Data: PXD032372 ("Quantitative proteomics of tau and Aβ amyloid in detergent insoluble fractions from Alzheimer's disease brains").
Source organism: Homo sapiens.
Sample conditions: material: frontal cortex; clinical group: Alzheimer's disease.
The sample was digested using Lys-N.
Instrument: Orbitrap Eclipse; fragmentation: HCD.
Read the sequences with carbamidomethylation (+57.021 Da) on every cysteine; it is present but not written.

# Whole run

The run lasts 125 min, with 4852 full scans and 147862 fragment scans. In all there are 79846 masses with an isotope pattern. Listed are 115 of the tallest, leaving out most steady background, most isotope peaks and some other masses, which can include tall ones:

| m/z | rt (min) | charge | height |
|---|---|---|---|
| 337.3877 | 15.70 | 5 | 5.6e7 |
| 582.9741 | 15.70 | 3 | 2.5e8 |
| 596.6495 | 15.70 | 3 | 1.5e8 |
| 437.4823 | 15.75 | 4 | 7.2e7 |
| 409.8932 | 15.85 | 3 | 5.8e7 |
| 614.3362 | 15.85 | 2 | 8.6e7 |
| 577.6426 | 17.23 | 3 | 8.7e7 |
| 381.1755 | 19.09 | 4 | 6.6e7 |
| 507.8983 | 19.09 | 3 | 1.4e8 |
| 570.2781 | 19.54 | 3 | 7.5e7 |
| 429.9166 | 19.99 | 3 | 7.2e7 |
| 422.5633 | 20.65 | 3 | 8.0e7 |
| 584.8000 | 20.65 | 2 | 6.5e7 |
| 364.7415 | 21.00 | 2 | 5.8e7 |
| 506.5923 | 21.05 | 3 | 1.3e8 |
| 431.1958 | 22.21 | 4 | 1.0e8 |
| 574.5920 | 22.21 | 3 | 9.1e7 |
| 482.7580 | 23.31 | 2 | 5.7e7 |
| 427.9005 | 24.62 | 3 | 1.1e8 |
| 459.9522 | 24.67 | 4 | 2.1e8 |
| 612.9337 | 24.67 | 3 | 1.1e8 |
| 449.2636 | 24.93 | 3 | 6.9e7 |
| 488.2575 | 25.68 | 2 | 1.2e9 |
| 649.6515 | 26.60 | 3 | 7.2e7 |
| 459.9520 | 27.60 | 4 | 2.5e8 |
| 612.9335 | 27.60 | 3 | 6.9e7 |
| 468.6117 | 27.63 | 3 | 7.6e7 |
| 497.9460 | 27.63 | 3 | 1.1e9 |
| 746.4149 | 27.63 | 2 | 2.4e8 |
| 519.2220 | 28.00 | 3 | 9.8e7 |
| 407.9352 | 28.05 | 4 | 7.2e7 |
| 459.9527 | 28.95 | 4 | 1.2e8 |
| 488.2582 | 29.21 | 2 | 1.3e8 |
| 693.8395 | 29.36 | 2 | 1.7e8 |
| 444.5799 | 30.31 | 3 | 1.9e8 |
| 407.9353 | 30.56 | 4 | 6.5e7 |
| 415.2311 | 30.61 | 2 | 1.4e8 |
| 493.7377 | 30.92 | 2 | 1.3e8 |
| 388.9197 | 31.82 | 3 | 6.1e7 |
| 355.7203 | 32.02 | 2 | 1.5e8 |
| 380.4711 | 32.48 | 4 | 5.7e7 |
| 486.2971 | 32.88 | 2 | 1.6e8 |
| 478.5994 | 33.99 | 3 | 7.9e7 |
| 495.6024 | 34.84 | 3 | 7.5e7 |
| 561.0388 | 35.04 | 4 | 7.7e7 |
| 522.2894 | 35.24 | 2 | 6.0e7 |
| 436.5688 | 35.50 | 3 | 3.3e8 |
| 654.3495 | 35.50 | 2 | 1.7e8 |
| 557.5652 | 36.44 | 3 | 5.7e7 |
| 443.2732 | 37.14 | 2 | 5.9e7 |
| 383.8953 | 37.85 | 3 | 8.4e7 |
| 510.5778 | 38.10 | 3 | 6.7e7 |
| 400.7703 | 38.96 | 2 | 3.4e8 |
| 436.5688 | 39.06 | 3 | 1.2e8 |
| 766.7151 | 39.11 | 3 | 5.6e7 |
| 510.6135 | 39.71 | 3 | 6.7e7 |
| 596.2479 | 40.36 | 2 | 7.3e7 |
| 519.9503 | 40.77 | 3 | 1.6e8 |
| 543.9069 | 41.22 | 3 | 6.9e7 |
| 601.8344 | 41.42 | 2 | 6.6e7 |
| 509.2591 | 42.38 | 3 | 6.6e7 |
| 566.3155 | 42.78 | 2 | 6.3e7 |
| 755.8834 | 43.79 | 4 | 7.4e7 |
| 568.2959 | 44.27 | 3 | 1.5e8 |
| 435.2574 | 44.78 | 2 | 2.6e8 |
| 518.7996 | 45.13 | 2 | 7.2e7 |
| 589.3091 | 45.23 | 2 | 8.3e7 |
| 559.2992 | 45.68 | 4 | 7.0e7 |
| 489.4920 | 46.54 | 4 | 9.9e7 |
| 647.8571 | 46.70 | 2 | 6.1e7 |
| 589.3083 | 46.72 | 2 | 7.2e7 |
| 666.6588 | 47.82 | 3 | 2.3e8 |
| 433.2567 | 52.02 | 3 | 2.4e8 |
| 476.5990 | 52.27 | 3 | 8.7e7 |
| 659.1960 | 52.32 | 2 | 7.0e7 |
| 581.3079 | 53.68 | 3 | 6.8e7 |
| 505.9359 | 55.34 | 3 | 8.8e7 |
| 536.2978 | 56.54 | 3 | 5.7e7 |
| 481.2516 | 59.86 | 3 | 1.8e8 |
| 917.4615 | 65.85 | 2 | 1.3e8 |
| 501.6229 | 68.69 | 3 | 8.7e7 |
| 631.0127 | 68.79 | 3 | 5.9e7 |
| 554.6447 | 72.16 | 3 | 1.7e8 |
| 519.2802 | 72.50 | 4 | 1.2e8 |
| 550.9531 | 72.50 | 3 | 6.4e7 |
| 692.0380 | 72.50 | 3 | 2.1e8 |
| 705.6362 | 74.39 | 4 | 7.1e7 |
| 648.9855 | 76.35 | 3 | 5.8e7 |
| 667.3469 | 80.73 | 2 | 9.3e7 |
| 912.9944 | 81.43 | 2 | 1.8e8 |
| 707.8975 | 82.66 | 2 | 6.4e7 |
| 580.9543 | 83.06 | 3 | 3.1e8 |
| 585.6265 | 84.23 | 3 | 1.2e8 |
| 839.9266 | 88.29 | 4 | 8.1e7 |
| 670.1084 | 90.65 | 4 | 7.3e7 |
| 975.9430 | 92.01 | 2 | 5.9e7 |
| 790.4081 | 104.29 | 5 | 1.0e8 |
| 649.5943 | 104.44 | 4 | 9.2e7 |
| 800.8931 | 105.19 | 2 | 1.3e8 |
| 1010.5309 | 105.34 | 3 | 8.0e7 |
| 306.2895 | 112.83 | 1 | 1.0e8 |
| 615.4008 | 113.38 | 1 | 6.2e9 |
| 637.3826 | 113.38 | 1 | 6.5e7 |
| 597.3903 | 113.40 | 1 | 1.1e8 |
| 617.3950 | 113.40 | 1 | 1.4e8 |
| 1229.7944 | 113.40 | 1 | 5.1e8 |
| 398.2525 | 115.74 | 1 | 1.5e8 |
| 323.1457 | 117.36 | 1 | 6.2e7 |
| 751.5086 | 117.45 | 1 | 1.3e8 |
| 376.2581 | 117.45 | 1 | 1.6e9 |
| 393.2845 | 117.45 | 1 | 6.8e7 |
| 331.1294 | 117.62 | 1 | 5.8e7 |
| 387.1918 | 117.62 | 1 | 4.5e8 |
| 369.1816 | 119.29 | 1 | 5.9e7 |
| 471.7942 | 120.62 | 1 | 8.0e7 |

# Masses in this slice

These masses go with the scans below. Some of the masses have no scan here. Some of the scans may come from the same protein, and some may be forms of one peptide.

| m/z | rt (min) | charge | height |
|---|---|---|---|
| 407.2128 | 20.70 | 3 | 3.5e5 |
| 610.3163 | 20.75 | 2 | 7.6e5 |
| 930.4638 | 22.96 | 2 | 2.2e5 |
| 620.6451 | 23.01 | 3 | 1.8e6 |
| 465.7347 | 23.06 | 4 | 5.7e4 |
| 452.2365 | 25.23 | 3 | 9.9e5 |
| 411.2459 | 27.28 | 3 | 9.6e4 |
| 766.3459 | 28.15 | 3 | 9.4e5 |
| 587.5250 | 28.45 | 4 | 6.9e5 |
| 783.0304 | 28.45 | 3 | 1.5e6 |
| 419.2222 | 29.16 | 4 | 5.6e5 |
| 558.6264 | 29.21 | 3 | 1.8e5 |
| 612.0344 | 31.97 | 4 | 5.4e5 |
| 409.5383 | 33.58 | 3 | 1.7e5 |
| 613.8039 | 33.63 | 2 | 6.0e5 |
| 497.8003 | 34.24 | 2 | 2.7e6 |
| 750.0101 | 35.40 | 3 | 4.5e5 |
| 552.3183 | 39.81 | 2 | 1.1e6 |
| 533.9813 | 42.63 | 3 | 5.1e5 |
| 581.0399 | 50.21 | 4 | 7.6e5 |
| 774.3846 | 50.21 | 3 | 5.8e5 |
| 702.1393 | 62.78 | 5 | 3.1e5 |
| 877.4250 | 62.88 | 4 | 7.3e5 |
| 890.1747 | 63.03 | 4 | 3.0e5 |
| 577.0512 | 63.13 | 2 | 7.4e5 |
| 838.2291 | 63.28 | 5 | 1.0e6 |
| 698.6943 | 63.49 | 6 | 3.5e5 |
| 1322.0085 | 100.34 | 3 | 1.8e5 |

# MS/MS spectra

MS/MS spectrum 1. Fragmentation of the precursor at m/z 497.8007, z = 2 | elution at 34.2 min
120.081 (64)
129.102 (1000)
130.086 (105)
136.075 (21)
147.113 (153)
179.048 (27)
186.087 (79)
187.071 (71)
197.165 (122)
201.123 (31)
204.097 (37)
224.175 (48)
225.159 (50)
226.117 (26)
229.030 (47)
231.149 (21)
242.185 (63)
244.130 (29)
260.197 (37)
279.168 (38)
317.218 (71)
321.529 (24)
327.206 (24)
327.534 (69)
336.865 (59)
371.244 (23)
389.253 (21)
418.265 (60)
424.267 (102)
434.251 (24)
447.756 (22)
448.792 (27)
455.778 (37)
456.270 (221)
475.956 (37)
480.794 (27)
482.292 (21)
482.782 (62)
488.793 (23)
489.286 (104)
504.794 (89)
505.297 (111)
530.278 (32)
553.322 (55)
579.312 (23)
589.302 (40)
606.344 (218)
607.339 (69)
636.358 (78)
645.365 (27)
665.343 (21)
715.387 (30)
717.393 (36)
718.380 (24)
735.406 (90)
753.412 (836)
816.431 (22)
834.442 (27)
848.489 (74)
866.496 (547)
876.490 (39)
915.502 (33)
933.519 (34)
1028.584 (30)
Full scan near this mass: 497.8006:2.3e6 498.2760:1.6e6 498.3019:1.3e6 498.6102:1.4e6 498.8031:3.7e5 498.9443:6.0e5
Best hit: KLFTSTGLK, high, 99%
Matched peaks:
m/z 120.081: imm F
m/z 129.102: y(1)-H2O
m/z 130.086: y(1)-NH3
m/z 147.113: y(1)
m/z 201.123: y(4)-NH3++
m/z 224.175: b(2)-H2O
m/z 225.159: b(2)-NH3
m/z 242.185: b(2)
m/z 260.197: y(2)
m/z 317.218: y(3)
m/z 371.244: b(3)-H2O
m/z 389.253: b(3)
m/z 418.265: y(4)
m/z 488.793: precursor-H2O++
m/z 489.286: precursor-NH3++
m/z 505.297: y(5)
m/z 606.344: y(6)
m/z 717.393: b(7)-H2O
m/z 718.380: b(7)-NH3
m/z 735.406: b(7)
m/z 753.412: y(7)
m/z 848.489: b(8)
m/z 866.496: y(8)

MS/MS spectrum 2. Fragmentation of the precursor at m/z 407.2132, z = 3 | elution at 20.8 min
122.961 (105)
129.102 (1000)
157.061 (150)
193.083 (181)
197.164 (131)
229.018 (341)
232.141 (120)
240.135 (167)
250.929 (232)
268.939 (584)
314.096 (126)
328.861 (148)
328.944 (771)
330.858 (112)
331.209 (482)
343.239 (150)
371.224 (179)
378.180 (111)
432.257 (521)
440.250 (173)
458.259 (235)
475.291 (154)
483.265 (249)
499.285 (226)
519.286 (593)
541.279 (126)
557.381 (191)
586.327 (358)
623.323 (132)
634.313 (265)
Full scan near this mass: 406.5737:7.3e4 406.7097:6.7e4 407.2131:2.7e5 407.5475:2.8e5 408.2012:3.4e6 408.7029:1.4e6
Best hit: KELSQDSTGRV, high, 99%
Matched peaks:
m/z 240.135: b(2)-H2O
m/z 331.209: y(3)
m/z 343.239: a(3)
m/z 371.224: b(3)
m/z 432.257: y(4)
m/z 440.250: b(4)-H2O
m/z 458.259: b(4)
m/z 519.286: y(5)
m/z 586.327: b(5)
m/z 634.313: y(6)

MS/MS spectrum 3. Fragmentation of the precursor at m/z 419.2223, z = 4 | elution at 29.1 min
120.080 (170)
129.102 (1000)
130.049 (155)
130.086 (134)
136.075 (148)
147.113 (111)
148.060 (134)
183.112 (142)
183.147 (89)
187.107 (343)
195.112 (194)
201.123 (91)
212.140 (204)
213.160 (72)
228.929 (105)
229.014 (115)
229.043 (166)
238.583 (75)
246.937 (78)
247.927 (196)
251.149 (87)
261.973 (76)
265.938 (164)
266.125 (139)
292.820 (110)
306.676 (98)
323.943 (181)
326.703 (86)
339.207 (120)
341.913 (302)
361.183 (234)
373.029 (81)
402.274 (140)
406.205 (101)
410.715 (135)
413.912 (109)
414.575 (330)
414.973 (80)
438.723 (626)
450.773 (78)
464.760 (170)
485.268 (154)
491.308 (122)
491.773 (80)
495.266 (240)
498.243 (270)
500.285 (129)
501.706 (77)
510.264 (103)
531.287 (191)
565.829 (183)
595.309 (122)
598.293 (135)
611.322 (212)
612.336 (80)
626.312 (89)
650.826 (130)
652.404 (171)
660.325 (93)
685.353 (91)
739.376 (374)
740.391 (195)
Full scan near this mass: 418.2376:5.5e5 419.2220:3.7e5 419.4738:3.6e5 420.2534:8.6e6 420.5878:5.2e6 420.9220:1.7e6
Best hit: KQVEEALHQLHARD, high, 99%
Matched peaks:
m/z 120.080: b(2)-H2O++
m/z 292.820: y(7)+++
m/z 339.207: b(3)-NH3
m/z 361.183: y(3)
m/z 414.973: precursor-NH3++++
m/z 438.723: y(7)++
m/z 485.268: b(4)
m/z 495.266: y(8)++
m/z 498.243: y(4)
m/z 595.309: y(10)++
m/z 611.322: y(5)
m/z 650.826: y(11)-H2O++
m/z 685.353: b(6)
m/z 739.376: y(6)

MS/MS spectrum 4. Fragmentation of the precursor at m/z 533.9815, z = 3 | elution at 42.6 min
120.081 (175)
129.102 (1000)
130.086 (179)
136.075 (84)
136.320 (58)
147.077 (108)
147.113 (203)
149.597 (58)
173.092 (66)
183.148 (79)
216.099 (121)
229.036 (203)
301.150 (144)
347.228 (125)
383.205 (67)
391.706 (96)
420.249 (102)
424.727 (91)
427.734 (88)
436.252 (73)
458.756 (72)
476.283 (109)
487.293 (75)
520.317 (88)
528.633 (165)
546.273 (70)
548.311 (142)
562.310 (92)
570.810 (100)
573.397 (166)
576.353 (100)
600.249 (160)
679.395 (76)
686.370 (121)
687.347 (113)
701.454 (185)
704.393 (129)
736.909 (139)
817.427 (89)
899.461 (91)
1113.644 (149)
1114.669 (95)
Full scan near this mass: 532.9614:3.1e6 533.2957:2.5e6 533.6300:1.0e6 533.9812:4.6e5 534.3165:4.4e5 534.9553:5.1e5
Best hit: KTEKPDTVQLLTVK, fairly high, 90%
Matched peaks:
m/z 129.102: y(1)-H2O
m/z 130.086: y(1)-NH3
m/z 147.113: y(1)
m/z 347.228: y(3)
m/z 391.706: b(7)-H2O++
m/z 487.293: b(4)
m/z 562.310: b(10)-NH3++
m/z 570.810: b(10)++
m/z 573.397: y(5)
m/z 701.454: y(6)
m/z 1113.644: y(10)

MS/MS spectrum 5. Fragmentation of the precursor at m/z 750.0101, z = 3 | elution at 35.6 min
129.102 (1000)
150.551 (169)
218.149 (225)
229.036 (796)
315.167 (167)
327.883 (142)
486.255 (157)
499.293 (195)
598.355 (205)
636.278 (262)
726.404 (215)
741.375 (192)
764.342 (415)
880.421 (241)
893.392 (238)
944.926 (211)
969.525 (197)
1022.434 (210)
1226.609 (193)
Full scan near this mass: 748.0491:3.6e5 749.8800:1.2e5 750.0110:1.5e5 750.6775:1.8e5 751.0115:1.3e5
Best hit: KGLAEVQQDGEAEEGATSDGEK, fairly high, 90%
Matched peaks:
m/z 129.102: y(1)-H2O
m/z 315.167: y(3)-H2O
m/z 499.293: b(5)
m/z 598.355: b(6)
m/z 636.278: y(6)
m/z 726.404: b(7)
m/z 764.342: y(8)
m/z 893.392: y(9)
m/z 1022.434: y(10)
m/z 1226.609: b(12)

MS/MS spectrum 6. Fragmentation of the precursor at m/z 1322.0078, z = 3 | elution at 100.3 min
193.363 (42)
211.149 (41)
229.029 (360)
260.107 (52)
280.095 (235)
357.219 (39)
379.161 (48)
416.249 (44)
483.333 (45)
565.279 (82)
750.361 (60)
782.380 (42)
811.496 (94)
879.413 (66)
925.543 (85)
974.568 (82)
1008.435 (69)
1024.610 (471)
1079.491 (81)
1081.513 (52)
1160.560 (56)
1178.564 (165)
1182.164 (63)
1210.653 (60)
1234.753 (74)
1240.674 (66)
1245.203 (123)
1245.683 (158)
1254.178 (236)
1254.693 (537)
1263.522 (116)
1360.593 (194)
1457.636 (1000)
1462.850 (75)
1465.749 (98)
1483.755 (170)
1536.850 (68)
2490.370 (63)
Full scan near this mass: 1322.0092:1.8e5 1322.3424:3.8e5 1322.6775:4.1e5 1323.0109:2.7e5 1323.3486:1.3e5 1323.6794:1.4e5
Best hit: KQLLQTVNVPIIDGAKEVSSLEGSPPPCLGQEEAVCT, fairly high, 90%
Matched peaks:
m/z 260.107: int. VC
m/z 280.095: y(2)
m/z 379.161: y(3)
m/z 483.333: b(4)
m/z 565.279: int. PPPCL
m/z 811.496: b(7)
m/z 925.543: b(8)
m/z 1024.610: b(9)
m/z 1178.564: y(22)-H2O++
m/z 1182.164: b(22)++
m/z 1210.653: b(23)++
m/z 1234.753: b(11)
m/z 1245.203: b(24)-H2O++
m/z 1245.683: b(24)-NH3++
m/z 1254.178: b(24)++
m/z 1263.522: y(11)
m/z 1360.593: y(12)
m/z 1457.636: y(13)
m/z 1462.850: b(13)
m/z 2490.370: b(24)-NH3

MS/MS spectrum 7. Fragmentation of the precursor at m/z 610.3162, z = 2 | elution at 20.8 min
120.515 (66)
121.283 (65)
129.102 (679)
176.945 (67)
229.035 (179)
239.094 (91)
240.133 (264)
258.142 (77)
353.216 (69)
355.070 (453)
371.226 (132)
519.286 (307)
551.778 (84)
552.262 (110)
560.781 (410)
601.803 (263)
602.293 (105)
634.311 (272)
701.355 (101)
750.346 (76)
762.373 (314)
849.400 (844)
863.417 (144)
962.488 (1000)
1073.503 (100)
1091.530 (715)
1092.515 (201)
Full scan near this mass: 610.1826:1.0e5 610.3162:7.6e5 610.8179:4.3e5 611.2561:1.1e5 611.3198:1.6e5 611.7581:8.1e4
The same neutral mass as scan 2, in a different charge state and at about the same time. Recurring here: scan 2's b(3), y(5) and y(6).
Best hit: KELSQDSTGRV, high, 99%
Matched peaks:
m/z 240.133: b(2)-H2O
m/z 258.142: b(2)
m/z 353.216: b(3)-H2O
m/z 371.226: b(3)
m/z 519.286: y(5)
m/z 551.778: b(10)++
m/z 601.803: precursor-NH3++
m/z 634.311: y(6)
m/z 701.355: b(6)
m/z 762.373: y(7)
m/z 849.400: y(8)
m/z 962.488: y(9)
m/z 1073.503: y(10)-H2O
m/z 1091.530: y(10)

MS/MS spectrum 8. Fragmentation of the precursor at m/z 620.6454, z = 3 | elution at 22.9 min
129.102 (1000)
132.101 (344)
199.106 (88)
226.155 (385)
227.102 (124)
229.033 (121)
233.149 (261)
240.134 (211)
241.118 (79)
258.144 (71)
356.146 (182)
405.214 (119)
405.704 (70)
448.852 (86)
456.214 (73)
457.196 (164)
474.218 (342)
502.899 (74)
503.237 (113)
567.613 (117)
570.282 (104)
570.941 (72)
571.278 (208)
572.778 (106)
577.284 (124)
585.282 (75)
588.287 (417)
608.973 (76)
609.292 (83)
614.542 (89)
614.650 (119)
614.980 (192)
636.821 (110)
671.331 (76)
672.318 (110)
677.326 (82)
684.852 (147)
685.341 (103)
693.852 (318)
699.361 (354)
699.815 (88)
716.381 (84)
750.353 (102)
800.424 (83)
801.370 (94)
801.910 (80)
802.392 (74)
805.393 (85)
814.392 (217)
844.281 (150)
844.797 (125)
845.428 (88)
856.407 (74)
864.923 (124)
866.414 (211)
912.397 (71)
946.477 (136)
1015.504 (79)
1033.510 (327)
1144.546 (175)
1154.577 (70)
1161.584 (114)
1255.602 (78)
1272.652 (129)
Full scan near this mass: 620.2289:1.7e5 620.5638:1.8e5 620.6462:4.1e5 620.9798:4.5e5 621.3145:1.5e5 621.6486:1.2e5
Best hit: KESEPKQSTEKPEETL, high, 99%
Matched peaks:
m/z 132.101: y(1)
m/z 199.106: int. EP-CO
m/z 226.155: int. PK
m/z 227.102: int. EP
m/z 233.149: y(2)
m/z 240.134: b(2)-H2O
m/z 241.118: b(2)-NH3
m/z 258.144: b(2)
m/z 356.146: int. PEE
m/z 405.214: b(7)-H2O++
m/z 405.704: b(7)-NH3++
m/z 456.214: b(4)-H2O
m/z 457.196: b(4)-NH3
m/z 474.218: b(4)
m/z 570.282: y(5)-H2O
m/z 571.278: b(5)
m/z 572.778: b(10)++
m/z 588.287: y(5)
m/z 614.650: precursor-H2O+++
m/z 614.980: precursor-NH3+++
m/z 636.821: b(11)++
m/z 671.331: int. PKQSTE
m/z 684.852: y(12)-H2O++
m/z 685.341: b(12)++
m/z 693.852: y(12)++
m/z 699.361: b(6)
m/z 716.381: y(6)
m/z 801.910: y(14)++
m/z 805.393: b(14)-H2O++
m/z 814.392: b(14)++
m/z 845.428: y(7)
m/z 856.407: b(15)-NH3++
m/z 864.923: b(15)++
m/z 866.414: y(15)++
m/z 946.477: y(8)
m/z 1015.504: b(9)
m/z 1033.510: y(9)
m/z 1144.546: b(10)
m/z 1161.584: y(10)
m/z 1255.602: b(11)-NH3
m/z 1272.652: b(11)

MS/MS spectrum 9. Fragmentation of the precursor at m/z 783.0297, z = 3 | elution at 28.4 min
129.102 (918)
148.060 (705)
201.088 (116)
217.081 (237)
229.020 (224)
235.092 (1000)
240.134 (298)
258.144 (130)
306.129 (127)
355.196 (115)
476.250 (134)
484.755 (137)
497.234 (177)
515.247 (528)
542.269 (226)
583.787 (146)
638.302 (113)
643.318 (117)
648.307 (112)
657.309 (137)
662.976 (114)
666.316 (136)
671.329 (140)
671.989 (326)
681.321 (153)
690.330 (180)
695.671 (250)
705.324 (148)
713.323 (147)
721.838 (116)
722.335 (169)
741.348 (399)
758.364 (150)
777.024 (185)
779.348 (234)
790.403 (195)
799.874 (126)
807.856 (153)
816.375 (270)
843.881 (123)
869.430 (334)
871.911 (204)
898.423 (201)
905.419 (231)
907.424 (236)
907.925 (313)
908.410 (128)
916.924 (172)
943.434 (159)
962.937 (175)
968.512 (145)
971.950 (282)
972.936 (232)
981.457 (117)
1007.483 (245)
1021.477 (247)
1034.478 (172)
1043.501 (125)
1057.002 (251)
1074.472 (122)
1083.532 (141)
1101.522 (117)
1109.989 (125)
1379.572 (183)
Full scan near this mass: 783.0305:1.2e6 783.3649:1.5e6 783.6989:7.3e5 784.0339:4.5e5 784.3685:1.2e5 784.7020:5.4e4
Best hit: KEQEPEKVDTEEDGKAEVASE, high, 99%
Matched peaks:
m/z 148.060: y(1)
m/z 201.088: int. AE
m/z 217.081: y(2)-H2O
m/z 235.092: y(2)
m/z 240.134: b(2)-H2O
m/z 258.144: b(2)
m/z 306.129: y(3)
m/z 355.196: int. PEK
m/z 476.250: b(8)-NH3++
m/z 484.755: b(8)++
m/z 497.234: b(4)-H2O
m/z 515.247: b(4)
m/z 542.269: b(9)++
m/z 583.787: b(10)-H2O++
m/z 648.307: b(11)-H2O++
m/z 657.309: b(11)++
m/z 713.323: b(12)-NH3++
m/z 721.838: b(12)++
m/z 722.335: b(12)++ isotope
m/z 741.348: b(6)
m/z 777.024: precursor-H2O+++
m/z 779.348: b(13)++
m/z 790.403: y(8)
m/z 807.856: b(14)++
m/z 869.430: b(7)
m/z 871.911: b(15)++
m/z 898.423: b(16)-H2O++
m/z 905.419: y(9)
m/z 907.424: b(16)++
m/z 907.925: y(17)-H2O++
m/z 908.410: y(17)-NH3++
m/z 916.924: y(17)++
m/z 962.937: b(17)-H2O++
m/z 968.512: b(8)
m/z 971.950: b(17)++
m/z 972.936: y(18)-NH3++
m/z 981.457: y(18)++
m/z 1021.477: b(18)++
m/z 1034.478: y(10)
m/z 1057.002: b(19)++
m/z 1083.532: b(9)
m/z 1109.989: y(20)++
m/z 1379.572: y(13)

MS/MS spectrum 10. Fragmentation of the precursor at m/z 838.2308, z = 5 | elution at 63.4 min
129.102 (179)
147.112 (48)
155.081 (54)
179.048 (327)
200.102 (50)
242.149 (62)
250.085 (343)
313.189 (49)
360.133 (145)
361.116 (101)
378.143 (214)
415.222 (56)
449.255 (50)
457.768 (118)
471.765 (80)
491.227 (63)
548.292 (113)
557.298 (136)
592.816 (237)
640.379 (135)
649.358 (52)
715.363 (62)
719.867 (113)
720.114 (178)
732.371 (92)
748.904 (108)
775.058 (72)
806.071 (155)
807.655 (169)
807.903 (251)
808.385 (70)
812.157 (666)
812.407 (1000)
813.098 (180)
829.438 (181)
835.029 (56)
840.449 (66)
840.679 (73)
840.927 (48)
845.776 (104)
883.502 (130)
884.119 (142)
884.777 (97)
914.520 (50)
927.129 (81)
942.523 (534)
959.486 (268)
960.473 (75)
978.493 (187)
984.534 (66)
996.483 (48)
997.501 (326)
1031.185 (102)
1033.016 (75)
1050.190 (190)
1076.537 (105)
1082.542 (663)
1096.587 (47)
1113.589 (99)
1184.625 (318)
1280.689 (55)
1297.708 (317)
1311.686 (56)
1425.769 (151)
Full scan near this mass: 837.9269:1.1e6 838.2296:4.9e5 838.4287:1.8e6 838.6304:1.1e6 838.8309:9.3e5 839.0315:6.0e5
Best hit: KVKEESQLPGTGGPEDVLQPVQRAEAERPEEQAEASGLK, fairly high, 90%
Matched peaks:
m/z 129.102: y(1)-H2O
m/z 147.112: y(1)
m/z 155.081: int. PG
m/z 200.102: int. QA
m/z 242.149: int. QL
m/z 415.222: b(7)++
m/z 471.765: b(8)++
m/z 732.371: y(20)+++
m/z 775.058: y(21)+++
m/z 812.407: b(7)-NH3
m/z 829.438: b(7)
m/z 845.776: y(23)+++
m/z 884.119: y(24)+++
m/z 927.129: y(25)+++
m/z 942.523: b(8)
m/z 959.486: y(26)+++
m/z 978.493: y(27)+++
m/z 997.501: y(28)+++
m/z 1031.185: y(29)+++
m/z 1050.190: y(30)+++
m/z 1082.542: y(31)+++
m/z 1096.587: b(10)
m/z 1311.686: b(13)

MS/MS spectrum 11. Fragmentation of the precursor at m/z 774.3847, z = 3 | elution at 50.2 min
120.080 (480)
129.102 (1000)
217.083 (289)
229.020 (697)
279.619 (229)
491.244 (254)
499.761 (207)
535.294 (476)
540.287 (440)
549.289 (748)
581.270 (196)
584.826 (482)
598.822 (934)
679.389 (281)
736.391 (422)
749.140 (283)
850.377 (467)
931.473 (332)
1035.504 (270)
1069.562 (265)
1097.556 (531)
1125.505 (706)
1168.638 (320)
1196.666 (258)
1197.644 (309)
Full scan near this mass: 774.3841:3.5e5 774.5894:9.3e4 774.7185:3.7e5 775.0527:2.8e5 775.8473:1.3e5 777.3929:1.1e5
Best hit: KERPPAPSSFVFQEETKEQS, fairly high, 90%
Matched peaks:
m/z 120.080: imm F
m/z 217.083: y(2)-NH3
m/z 491.244: y(4)
m/z 540.287: b(10)-H2O++
m/z 549.289: b(10)++
m/z 598.822: b(11)++
m/z 679.389: b(6)
m/z 736.391: b(13)++
m/z 850.377: y(7)
m/z 1035.504: b(18)-H2O++
m/z 1097.556: b(10)
m/z 1125.505: y(9)

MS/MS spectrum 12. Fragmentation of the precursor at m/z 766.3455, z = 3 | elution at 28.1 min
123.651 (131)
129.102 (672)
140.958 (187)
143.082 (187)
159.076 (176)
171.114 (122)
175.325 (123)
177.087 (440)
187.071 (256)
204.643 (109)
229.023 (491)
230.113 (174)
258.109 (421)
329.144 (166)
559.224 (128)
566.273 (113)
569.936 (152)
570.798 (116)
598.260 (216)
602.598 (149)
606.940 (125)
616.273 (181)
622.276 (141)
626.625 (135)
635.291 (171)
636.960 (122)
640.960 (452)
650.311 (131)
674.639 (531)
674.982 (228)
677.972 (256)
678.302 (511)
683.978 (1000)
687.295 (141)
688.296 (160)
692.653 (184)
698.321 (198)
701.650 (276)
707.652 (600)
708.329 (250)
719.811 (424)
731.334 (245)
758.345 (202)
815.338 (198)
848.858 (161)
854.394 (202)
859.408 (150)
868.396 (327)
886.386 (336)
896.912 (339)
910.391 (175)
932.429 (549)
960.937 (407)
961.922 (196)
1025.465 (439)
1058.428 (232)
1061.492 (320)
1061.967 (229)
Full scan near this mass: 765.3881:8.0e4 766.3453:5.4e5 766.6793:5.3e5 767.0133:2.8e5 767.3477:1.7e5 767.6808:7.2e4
Best hit: KDEGEGAAGAGDHKDPSLGAGEAAS, high, 99%
Matched peaks:
m/z 159.076: y(2)-H2O
m/z 177.087: y(2)
m/z 230.113: y(3)-H2O
m/z 258.109: int. EGA
m/z 329.144: int. EGAA
m/z 598.260: b(13)++
m/z 687.295: b(7)
m/z 719.811: b(15)++
m/z 758.345: b(8)
m/z 815.338: b(9)
m/z 859.408: y(10)
m/z 868.396: b(18)++
m/z 886.386: b(10)
m/z 896.912: b(19)++
m/z 932.429: b(20)++
m/z 960.937: b(21)++
m/z 1025.465: b(22)++
m/z 1058.428: b(12)

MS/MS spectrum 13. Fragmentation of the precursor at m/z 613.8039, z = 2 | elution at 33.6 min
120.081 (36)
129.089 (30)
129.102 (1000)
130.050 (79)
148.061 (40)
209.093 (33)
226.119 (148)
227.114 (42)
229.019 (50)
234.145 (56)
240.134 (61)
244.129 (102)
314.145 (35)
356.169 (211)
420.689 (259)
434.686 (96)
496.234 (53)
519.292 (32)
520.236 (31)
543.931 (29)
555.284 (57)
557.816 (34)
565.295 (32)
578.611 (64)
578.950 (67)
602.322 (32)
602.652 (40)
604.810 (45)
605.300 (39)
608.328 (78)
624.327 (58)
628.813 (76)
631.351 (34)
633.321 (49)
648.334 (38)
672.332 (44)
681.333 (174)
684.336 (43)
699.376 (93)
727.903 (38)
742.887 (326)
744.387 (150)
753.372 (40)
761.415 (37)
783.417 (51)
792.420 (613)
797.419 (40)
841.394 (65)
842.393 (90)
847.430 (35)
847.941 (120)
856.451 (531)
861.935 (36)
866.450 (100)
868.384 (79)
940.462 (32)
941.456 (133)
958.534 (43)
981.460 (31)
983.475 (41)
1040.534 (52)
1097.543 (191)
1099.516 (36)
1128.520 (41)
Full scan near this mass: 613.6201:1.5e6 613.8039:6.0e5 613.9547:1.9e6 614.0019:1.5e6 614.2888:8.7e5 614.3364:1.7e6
Best hit: KDDALELQSHA, fairly high, 90%
Matched peaks:
m/z 226.119: b(2)-H2O
m/z 227.114: y(2)
m/z 244.129: b(2)
m/z 314.145: y(3)
m/z 555.284: y(5)
m/z 604.810: precursor-H2O++
m/z 605.300: precursor-NH3++
m/z 672.332: b(6)
m/z 684.336: y(6)
m/z 797.419: y(7)
m/z 983.475: y(9)

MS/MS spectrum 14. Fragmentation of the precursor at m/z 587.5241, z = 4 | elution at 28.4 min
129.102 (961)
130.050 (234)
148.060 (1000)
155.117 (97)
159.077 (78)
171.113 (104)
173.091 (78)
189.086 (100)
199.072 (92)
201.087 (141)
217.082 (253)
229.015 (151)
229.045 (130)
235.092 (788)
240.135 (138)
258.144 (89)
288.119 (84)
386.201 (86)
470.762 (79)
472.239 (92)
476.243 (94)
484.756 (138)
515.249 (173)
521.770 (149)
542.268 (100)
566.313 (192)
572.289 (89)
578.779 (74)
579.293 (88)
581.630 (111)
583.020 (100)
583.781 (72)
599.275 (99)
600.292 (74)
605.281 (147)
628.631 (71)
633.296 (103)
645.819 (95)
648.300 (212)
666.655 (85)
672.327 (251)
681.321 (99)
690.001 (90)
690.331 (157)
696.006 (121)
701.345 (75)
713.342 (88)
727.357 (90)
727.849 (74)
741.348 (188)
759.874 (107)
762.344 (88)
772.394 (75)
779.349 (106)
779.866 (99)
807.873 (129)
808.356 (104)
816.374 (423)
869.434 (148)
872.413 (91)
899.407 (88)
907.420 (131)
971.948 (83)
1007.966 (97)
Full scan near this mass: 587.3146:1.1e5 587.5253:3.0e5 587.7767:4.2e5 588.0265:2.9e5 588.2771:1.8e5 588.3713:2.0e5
The same neutral mass as scan 9, at another charge and at about the same time. Recurring here: that scan's b(7), b(8)++, b(9)++, b(13)++, b(16)++, b(17)++, y(1) and y(2).
Best hit: KEQEPEKVDTEEDGKAEVASE, high, 99%
Matched peaks:
m/z 130.050: y(1)-H2O
m/z 148.060: y(1)
m/z 159.077: int. AS
m/z 171.113: int. VA
m/z 173.091: int. AE-CO
m/z 201.087: int. AE
m/z 217.082: y(2)-H2O
m/z 235.092: y(2)
m/z 240.135: b(2)-H2O
m/z 258.144: b(2)
m/z 288.119: y(3)-H2O
m/z 386.201: b(3)
m/z 472.239: int. EKVD
m/z 476.243: b(8)-NH3++
m/z 484.756: b(8)++
m/z 515.249: b(4)
m/z 542.268: b(9)++
m/z 583.020: precursor-H2O++++
m/z 583.781: b(10)-H2O++
m/z 605.281: y(6)
m/z 648.300: b(17)+++
m/z 681.321: b(18)+++
m/z 713.342: a(6)
m/z 741.348: b(6)
m/z 772.394: y(8)-H2O
m/z 779.349: b(13)++
m/z 869.434: b(7)
m/z 907.420: b(16)++
m/z 971.948: b(17)++

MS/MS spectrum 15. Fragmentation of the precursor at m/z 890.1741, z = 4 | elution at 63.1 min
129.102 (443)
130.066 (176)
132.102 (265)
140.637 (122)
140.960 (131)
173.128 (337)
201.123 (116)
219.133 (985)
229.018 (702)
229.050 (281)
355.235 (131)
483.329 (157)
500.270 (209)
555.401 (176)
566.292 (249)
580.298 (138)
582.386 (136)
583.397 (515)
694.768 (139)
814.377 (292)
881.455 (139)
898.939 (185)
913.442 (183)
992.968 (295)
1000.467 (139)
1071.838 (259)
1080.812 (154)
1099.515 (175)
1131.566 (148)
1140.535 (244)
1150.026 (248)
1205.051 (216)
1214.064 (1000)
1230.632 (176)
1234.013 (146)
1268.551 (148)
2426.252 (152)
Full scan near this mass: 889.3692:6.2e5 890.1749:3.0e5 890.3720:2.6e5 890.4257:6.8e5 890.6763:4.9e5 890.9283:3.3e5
Best hit: KLEEKSEDSIAGSGVEHSTPDTEPGKEESWVSI, fairly high, 90%
Matched peaks:
m/z 132.102: y(1)
m/z 201.123: y(2)-H2O
m/z 219.133: y(2)
m/z 500.270: b(4)
m/z 566.292: y(10)++
m/z 580.298: b(10)++
m/z 898.939: b(17)++
m/z 992.968: b(19)++
m/z 1080.812: b(30)+++
m/z 1131.566: y(10)
m/z 1140.535: b(22)-H2O++
m/z 1205.051: b(23)-H2O++
m/z 1214.064: b(23)++
m/z 1230.632: b(11)

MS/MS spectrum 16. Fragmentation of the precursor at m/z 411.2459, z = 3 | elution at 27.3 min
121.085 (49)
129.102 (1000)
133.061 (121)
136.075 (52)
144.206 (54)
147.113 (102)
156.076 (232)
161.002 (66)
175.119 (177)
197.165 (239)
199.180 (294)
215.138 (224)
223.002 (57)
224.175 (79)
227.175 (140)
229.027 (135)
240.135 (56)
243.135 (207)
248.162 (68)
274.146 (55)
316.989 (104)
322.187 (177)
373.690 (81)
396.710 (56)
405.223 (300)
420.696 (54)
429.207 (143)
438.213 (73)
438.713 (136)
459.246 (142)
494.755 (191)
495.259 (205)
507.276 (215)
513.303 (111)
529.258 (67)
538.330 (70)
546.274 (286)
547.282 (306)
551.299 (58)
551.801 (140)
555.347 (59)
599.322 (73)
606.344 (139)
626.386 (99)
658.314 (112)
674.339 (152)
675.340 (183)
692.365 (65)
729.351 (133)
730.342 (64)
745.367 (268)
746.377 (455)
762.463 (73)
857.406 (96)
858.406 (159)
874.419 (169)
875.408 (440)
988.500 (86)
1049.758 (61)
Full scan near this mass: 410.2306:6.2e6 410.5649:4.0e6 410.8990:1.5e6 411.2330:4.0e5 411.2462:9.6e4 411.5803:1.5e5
Best hit: KSTPVIVSATTK, fairly high, 90%
Matched peaks:
m/z 129.102: y(1)-H2O
m/z 147.113: y(1)
m/z 248.162: y(2)
m/z 507.276: y(5)
m/z 513.303: b(5)
m/z 606.344: y(6)
m/z 626.386: b(6)
Another precursor seems to contribute: KLLEAQSHFR (3+, m/z 410.23): y(1) 175.119, y(2) 322.187, y(3) 459.246, y(4) 546.274, b(5) 555.347, y(5) 674.339, y(7) 874.419

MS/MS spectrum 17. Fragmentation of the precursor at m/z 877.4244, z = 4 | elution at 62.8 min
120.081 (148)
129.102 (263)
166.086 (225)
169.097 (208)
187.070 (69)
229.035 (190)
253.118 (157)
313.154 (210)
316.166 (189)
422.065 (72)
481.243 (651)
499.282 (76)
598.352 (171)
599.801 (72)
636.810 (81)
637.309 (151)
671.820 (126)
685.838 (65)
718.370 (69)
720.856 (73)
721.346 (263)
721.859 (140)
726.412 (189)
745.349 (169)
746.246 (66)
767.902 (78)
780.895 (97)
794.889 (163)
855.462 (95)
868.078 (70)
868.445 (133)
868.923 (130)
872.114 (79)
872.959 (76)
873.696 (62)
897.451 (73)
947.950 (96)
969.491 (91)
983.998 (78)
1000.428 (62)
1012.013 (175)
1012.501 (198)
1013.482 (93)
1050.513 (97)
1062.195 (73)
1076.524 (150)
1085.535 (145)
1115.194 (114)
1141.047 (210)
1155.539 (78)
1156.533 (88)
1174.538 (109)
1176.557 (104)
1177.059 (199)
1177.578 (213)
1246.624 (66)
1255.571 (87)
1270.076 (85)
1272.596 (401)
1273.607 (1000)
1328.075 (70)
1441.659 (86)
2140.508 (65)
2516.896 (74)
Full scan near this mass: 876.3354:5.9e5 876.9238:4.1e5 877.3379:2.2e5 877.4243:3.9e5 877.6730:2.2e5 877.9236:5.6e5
Against scan 5, the neutral mass is about 1258.66 Da heavier. Recurring here: that scan's b(5), b(6) and b(7).
Best hit: KGLAEVQQDGEAEEGATSDGEKKREGVTPWASF, fairly high, 90%
Matched peaks:
m/z 120.081: imm F
m/z 166.086: y(1)
m/z 169.097: b(2)-NH3
m/z 253.118: y(2)
m/z 499.282: b(5)
m/z 598.352: b(6)
m/z 726.412: b(7)
m/z 767.902: y(13)++
m/z 897.451: y(16)++
m/z 947.950: y(17)++
m/z 969.491: b(9)
m/z 1012.013: y(19)++
m/z 1076.524: y(20)++
m/z 1085.535: b(31)+++
m/z 1141.047: y(21)++
m/z 1176.557: y(22)++
m/z 1177.059: y(22)++ isotope

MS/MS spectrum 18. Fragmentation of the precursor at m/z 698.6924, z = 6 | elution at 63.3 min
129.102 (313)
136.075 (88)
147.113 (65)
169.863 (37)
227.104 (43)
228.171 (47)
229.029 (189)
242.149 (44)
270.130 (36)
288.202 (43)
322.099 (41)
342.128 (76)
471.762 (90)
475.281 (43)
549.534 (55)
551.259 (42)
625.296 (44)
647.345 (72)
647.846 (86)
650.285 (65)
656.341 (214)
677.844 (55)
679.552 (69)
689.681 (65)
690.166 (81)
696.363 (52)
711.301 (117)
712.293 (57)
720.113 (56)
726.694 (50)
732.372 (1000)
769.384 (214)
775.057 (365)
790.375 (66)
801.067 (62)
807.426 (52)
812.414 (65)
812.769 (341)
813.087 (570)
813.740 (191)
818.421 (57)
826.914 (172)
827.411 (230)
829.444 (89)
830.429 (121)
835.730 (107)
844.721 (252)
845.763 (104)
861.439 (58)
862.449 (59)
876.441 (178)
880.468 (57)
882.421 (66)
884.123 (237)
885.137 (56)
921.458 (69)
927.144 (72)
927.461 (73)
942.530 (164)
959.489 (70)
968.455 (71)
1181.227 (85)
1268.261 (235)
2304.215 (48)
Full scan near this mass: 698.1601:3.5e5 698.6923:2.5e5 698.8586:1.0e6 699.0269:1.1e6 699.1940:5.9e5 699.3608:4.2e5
Same neutral mass as scan 10, in a different charge state and at about the same time. Shared peaks include that scan's b(8)++, y(1), y(20)+++, y(21)+++, y(23)+++, y(24)+++, y(25)+++ and y(26)+++.
Best hit: KVKEESQLPGTGGPEDVLQPVQRAEAERPEEQAEASGLK, fairly high, 90%
Matched peaks:
m/z 129.102: y(1)-H2O
m/z 147.113: y(1)
m/z 227.104: int. PE
m/z 228.171: b(2)
m/z 242.149: int. QL
m/z 342.128: int. PED
m/z 471.762: b(8)++
m/z 475.281: y(5)
m/z 647.345: b(13)-H2O++
m/z 647.846: b(13)-NH3++
m/z 656.341: b(13)++
m/z 696.363: b(14)-NH3++
m/z 732.372: y(20)+++
m/z 769.384: b(15)++
m/z 775.057: y(21)+++
m/z 812.414: b(7)-NH3
m/z 812.769: y(22)+++
m/z 826.914: b(16)++
m/z 827.411: b(16)++ isotope
m/z 829.444: b(7)
m/z 845.763: y(23)+++
m/z 876.441: b(17)++
m/z 884.123: y(24)+++
m/z 927.144: y(25)+++
m/z 927.461: y(17)-NH3++
m/z 942.530: b(8)
m/z 959.489: y(26)+++

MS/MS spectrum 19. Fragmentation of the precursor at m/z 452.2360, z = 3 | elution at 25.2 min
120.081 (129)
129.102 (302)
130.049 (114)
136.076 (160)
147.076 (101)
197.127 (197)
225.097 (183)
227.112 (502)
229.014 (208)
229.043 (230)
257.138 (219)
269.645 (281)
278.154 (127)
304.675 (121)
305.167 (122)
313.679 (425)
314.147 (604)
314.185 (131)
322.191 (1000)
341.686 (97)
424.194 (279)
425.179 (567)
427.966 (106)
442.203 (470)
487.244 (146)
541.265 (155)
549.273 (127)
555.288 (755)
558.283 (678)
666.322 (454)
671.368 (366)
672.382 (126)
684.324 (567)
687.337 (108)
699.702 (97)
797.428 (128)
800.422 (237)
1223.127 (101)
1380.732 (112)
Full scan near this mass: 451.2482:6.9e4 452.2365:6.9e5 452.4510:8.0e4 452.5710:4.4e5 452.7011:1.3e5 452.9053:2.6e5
Against scan 13, this peptide measures about 128.09 Da heavier. Recurring here: scan 13's y(2), y(3), y(5), y(6) and y(7). Moved by the same mass: that scan's b(6) to 800.422 (b(7) here).
Best hit: KKDDALELQSHA, high, 99%
Matched peaks:
m/z 129.102: b(2)++
m/z 225.097: int. SH
m/z 227.112: y(2)
m/z 314.147: y(3)
m/z 424.194: y(4)-H2O
m/z 425.179: y(4)-NH3
m/z 442.203: y(4)
m/z 487.244: b(4)
m/z 541.265: b(5)-NH3
m/z 555.288: y(5)
m/z 558.283: b(5)
m/z 666.322: y(6)-H2O
m/z 671.368: b(6)
m/z 684.324: y(6)
m/z 797.428: y(7)
m/z 800.422: b(7)

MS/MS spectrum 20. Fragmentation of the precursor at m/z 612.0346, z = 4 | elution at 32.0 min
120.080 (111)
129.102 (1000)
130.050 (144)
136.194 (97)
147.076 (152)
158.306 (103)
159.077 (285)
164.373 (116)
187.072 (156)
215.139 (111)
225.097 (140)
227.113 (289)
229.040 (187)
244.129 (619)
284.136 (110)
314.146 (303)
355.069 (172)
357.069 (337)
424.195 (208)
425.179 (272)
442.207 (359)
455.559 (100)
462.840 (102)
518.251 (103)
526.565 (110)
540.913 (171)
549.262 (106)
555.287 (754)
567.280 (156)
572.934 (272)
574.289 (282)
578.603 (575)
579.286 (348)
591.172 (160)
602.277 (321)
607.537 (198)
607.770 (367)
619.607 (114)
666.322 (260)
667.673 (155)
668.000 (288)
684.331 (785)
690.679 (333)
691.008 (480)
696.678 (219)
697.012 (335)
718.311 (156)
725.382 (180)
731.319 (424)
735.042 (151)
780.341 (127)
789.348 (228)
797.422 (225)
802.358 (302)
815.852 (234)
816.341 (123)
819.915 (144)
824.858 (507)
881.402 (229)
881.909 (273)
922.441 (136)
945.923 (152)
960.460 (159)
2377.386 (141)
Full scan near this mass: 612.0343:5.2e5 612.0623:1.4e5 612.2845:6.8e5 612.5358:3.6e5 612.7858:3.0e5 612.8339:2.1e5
Relative to scan 19, the neutral mass is about 1090.42 Da heavier. Shared peaks include scan 19's y(2), y(3), y(4), y(5), y(6) and y(7).
Best hit: KGEGTEEAECKKDDALELQSHA, fairly high, 90%
Matched peaks:
m/z 159.077: int. GT
m/z 187.072: int. GE
m/z 225.097: int. SH
m/z 227.113: y(2)
m/z 244.129: int. KD
m/z 314.146: y(3)
m/z 424.195: y(4)-H2O
m/z 425.179: y(4)-NH3
m/z 442.207: y(4)
m/z 526.565: b(14)+++
m/z 555.287: y(5)
m/z 602.277: b(6)
m/z 607.537: precursor-H2O++++
m/z 607.770: precursor-NH3++++
m/z 666.322: y(6)-H2O
m/z 684.331: y(6)
m/z 731.319: b(7)
m/z 780.341: b(14)-H2O++
m/z 789.348: b(14)++
m/z 797.422: y(7)
m/z 802.358: b(8)
m/z 815.852: b(15)-H2O++
m/z 816.341: b(15)-NH3++
m/z 824.858: b(15)++
m/z 881.402: b(16)++
m/z 881.909: b(16)++ isotope
m/z 922.441: y(16)++
m/z 945.923: b(17)++

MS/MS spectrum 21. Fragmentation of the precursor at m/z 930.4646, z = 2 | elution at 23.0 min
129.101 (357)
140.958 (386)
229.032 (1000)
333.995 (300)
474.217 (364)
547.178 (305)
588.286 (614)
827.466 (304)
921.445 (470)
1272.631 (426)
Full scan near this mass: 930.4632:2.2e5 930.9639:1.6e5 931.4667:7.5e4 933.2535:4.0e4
The same neutral mass as scan 8, in a different charge state and at about the same time. The peaks in common include scan 8's b(4), b(11) and y(5).
Best hit: KESEPKQSTEKPEETL, low, 60%
Matched peaks:
m/z 474.217: b(4)
m/z 588.286: y(5)
m/z 921.445: precursor-H2O++
m/z 1272.631: b(11)

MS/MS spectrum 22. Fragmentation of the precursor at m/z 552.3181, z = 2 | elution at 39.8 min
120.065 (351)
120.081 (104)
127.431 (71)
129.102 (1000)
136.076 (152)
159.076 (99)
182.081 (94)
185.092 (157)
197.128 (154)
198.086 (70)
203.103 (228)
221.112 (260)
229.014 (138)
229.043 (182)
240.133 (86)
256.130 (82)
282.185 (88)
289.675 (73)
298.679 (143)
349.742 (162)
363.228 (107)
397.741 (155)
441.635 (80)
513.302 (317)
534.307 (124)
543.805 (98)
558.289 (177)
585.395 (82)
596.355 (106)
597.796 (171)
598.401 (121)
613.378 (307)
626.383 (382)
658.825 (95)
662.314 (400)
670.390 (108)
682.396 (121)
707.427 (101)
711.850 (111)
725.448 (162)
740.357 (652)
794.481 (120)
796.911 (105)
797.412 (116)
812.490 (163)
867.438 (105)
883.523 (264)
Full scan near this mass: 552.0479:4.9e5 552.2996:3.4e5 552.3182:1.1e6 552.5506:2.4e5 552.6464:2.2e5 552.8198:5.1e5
Relative to scan 16, the neutral mass is about 128.09 Da lighter. Recurring here: scan 16's b(5) and b(6). Moved by the same mass: that scan's y(2) to 120.065 (y(1) here).
Best hit: KSTPVIVSATT, high, 99%
Matched peaks:
m/z 120.065: y(1)
m/z 203.103: y(2)-H2O
m/z 221.112: y(2)
m/z 363.228: b(7)++
m/z 397.741: b(8)-H2O++
m/z 513.302: b(5)
m/z 543.805: precursor-NH3++
m/z 626.383: b(6)
m/z 725.448: b(7)
m/z 794.481: b(8)-H2O
m/z 812.490: b(8)
m/z 883.523: b(9)

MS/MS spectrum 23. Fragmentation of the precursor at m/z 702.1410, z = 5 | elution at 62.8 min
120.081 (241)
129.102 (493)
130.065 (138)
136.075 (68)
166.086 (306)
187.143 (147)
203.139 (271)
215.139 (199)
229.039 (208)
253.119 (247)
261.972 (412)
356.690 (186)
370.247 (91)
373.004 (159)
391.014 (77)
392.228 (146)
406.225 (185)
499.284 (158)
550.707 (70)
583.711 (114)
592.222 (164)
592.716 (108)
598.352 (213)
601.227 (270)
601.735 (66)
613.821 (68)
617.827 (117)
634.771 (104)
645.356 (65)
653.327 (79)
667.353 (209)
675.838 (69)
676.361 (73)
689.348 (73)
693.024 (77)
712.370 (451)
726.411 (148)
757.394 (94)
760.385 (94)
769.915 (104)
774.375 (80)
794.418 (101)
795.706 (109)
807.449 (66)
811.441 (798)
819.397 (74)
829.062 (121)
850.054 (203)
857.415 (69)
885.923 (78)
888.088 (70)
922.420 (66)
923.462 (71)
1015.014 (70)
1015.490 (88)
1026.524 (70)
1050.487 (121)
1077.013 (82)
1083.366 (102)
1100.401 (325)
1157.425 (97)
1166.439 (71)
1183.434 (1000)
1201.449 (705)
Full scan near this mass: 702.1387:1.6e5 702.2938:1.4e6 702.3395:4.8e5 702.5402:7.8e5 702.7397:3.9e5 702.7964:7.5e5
The same neutral mass as scan 17, in a different charge state and at about the same time. Recurring here: scan 17's b(5), b(6), b(7), y(1) and y(2).
Best hit: KGLAEVQQDGEAEEGATSDGEKKREGVTPWASF, fairly high, 90%
Matched peaks:
m/z 120.081: imm F
m/z 166.086: y(1)
m/z 253.119: y(2)
m/z 370.247: b(4)
m/z 499.284: b(5)
m/z 598.352: b(6)
m/z 726.411: b(7)
m/z 857.415: b(17)++
m/z 1026.524: b(10)

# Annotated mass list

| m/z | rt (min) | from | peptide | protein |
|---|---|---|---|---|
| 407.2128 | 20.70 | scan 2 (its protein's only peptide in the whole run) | KELSQDSTGRV | SMS (rests on one peptide) |
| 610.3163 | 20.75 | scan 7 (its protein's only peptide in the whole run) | KELSQDSTGRV | SMS (rests on one peptide) |
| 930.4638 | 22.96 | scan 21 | KESEPKQSTEKPEETL (uncertain) | AKAP12, if the peptide is right |
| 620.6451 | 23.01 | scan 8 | KESEPKQSTEKPEETL | AKAP12 |
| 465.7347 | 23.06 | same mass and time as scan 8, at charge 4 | KESEPKQSTEKPEETL | AKAP12 |
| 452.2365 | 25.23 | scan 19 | KKDDALELQSHA | AKAP12 |
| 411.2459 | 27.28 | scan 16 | KSTPVIVSATTK | AKAP12 |
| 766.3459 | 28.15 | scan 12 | KDEGEGAAGAGDHKDPSLGAGEAAS | AKAP12 |
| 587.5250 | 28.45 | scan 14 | KEQEPEKVDTEEDGKAEVASE | AKAP12 |
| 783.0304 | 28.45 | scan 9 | KEQEPEKVDTEEDGKAEVASE | AKAP12 |
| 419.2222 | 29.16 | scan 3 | KQVEEALHQLHARD | PSMD9 |
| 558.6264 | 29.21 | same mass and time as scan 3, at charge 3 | KQVEEALHQLHARD | PSMD9 |
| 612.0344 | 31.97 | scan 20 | KGEGTEEAECKKDDALELQSHA | AKAP12 |
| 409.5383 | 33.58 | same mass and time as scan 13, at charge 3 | KDDALELQSHA | AKAP12 |
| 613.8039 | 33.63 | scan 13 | KDDALELQSHA | AKAP12 |
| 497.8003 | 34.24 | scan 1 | KLFTSTGLK | AKAP12 |
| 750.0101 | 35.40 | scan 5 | KGLAEVQQDGEAEEGATSDGEK | AKAP12 |
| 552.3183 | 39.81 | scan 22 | KSTPVIVSATT | AKAP12 |
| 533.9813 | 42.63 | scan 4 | KTEKPDTVQLLTVK | AKAP12 |
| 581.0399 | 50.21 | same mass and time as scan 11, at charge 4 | KERPPAPSSFVFQEETKEQS | AKAP12 |
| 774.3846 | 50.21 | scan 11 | KERPPAPSSFVFQEETKEQS | AKAP12 |
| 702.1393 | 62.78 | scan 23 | KGLAEVQQDGEAEEGATSDGEKKREGVTPWASF | AKAP12 |
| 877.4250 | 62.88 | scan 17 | KGLAEVQQDGEAEEGATSDGEKKREGVTPWASF | AKAP12 |
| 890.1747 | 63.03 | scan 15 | KLEEKSEDSIAGSGVEHSTPDTEPGKEESWVSI | AKAP12 |
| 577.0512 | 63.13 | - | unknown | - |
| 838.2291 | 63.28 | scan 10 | KVKEESQLPGTGGPEDVLQPVQRAEAERPEEQAEASGLK | AKAP12 |
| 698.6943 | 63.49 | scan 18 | KVKEESQLPGTGGPEDVLQPVQRAEAERPEEQAEASGLK | AKAP12 |
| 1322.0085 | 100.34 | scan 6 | KQLLQTVNVPIIDGAKEVSSLEGSPPPCLGQEEAVCT | AKAP12 |

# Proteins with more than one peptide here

- Scans 1, 4, 5, 6, 8, 9, 10, 11, 12, 13, 14, 15, 16, 17, 18, 19, 20, 22 and 23: 16 peptides of A-kinase anchor protein 12 (AKAP12, Q02952). These scans cover residues 189-243, 328-348, 518-526, 581-613, 775-807, 1049-1087, 1218-1237, 1305-1326, 1372-1408 and 1482-1493 of its 1782 residues. Scan 21 may belong here too.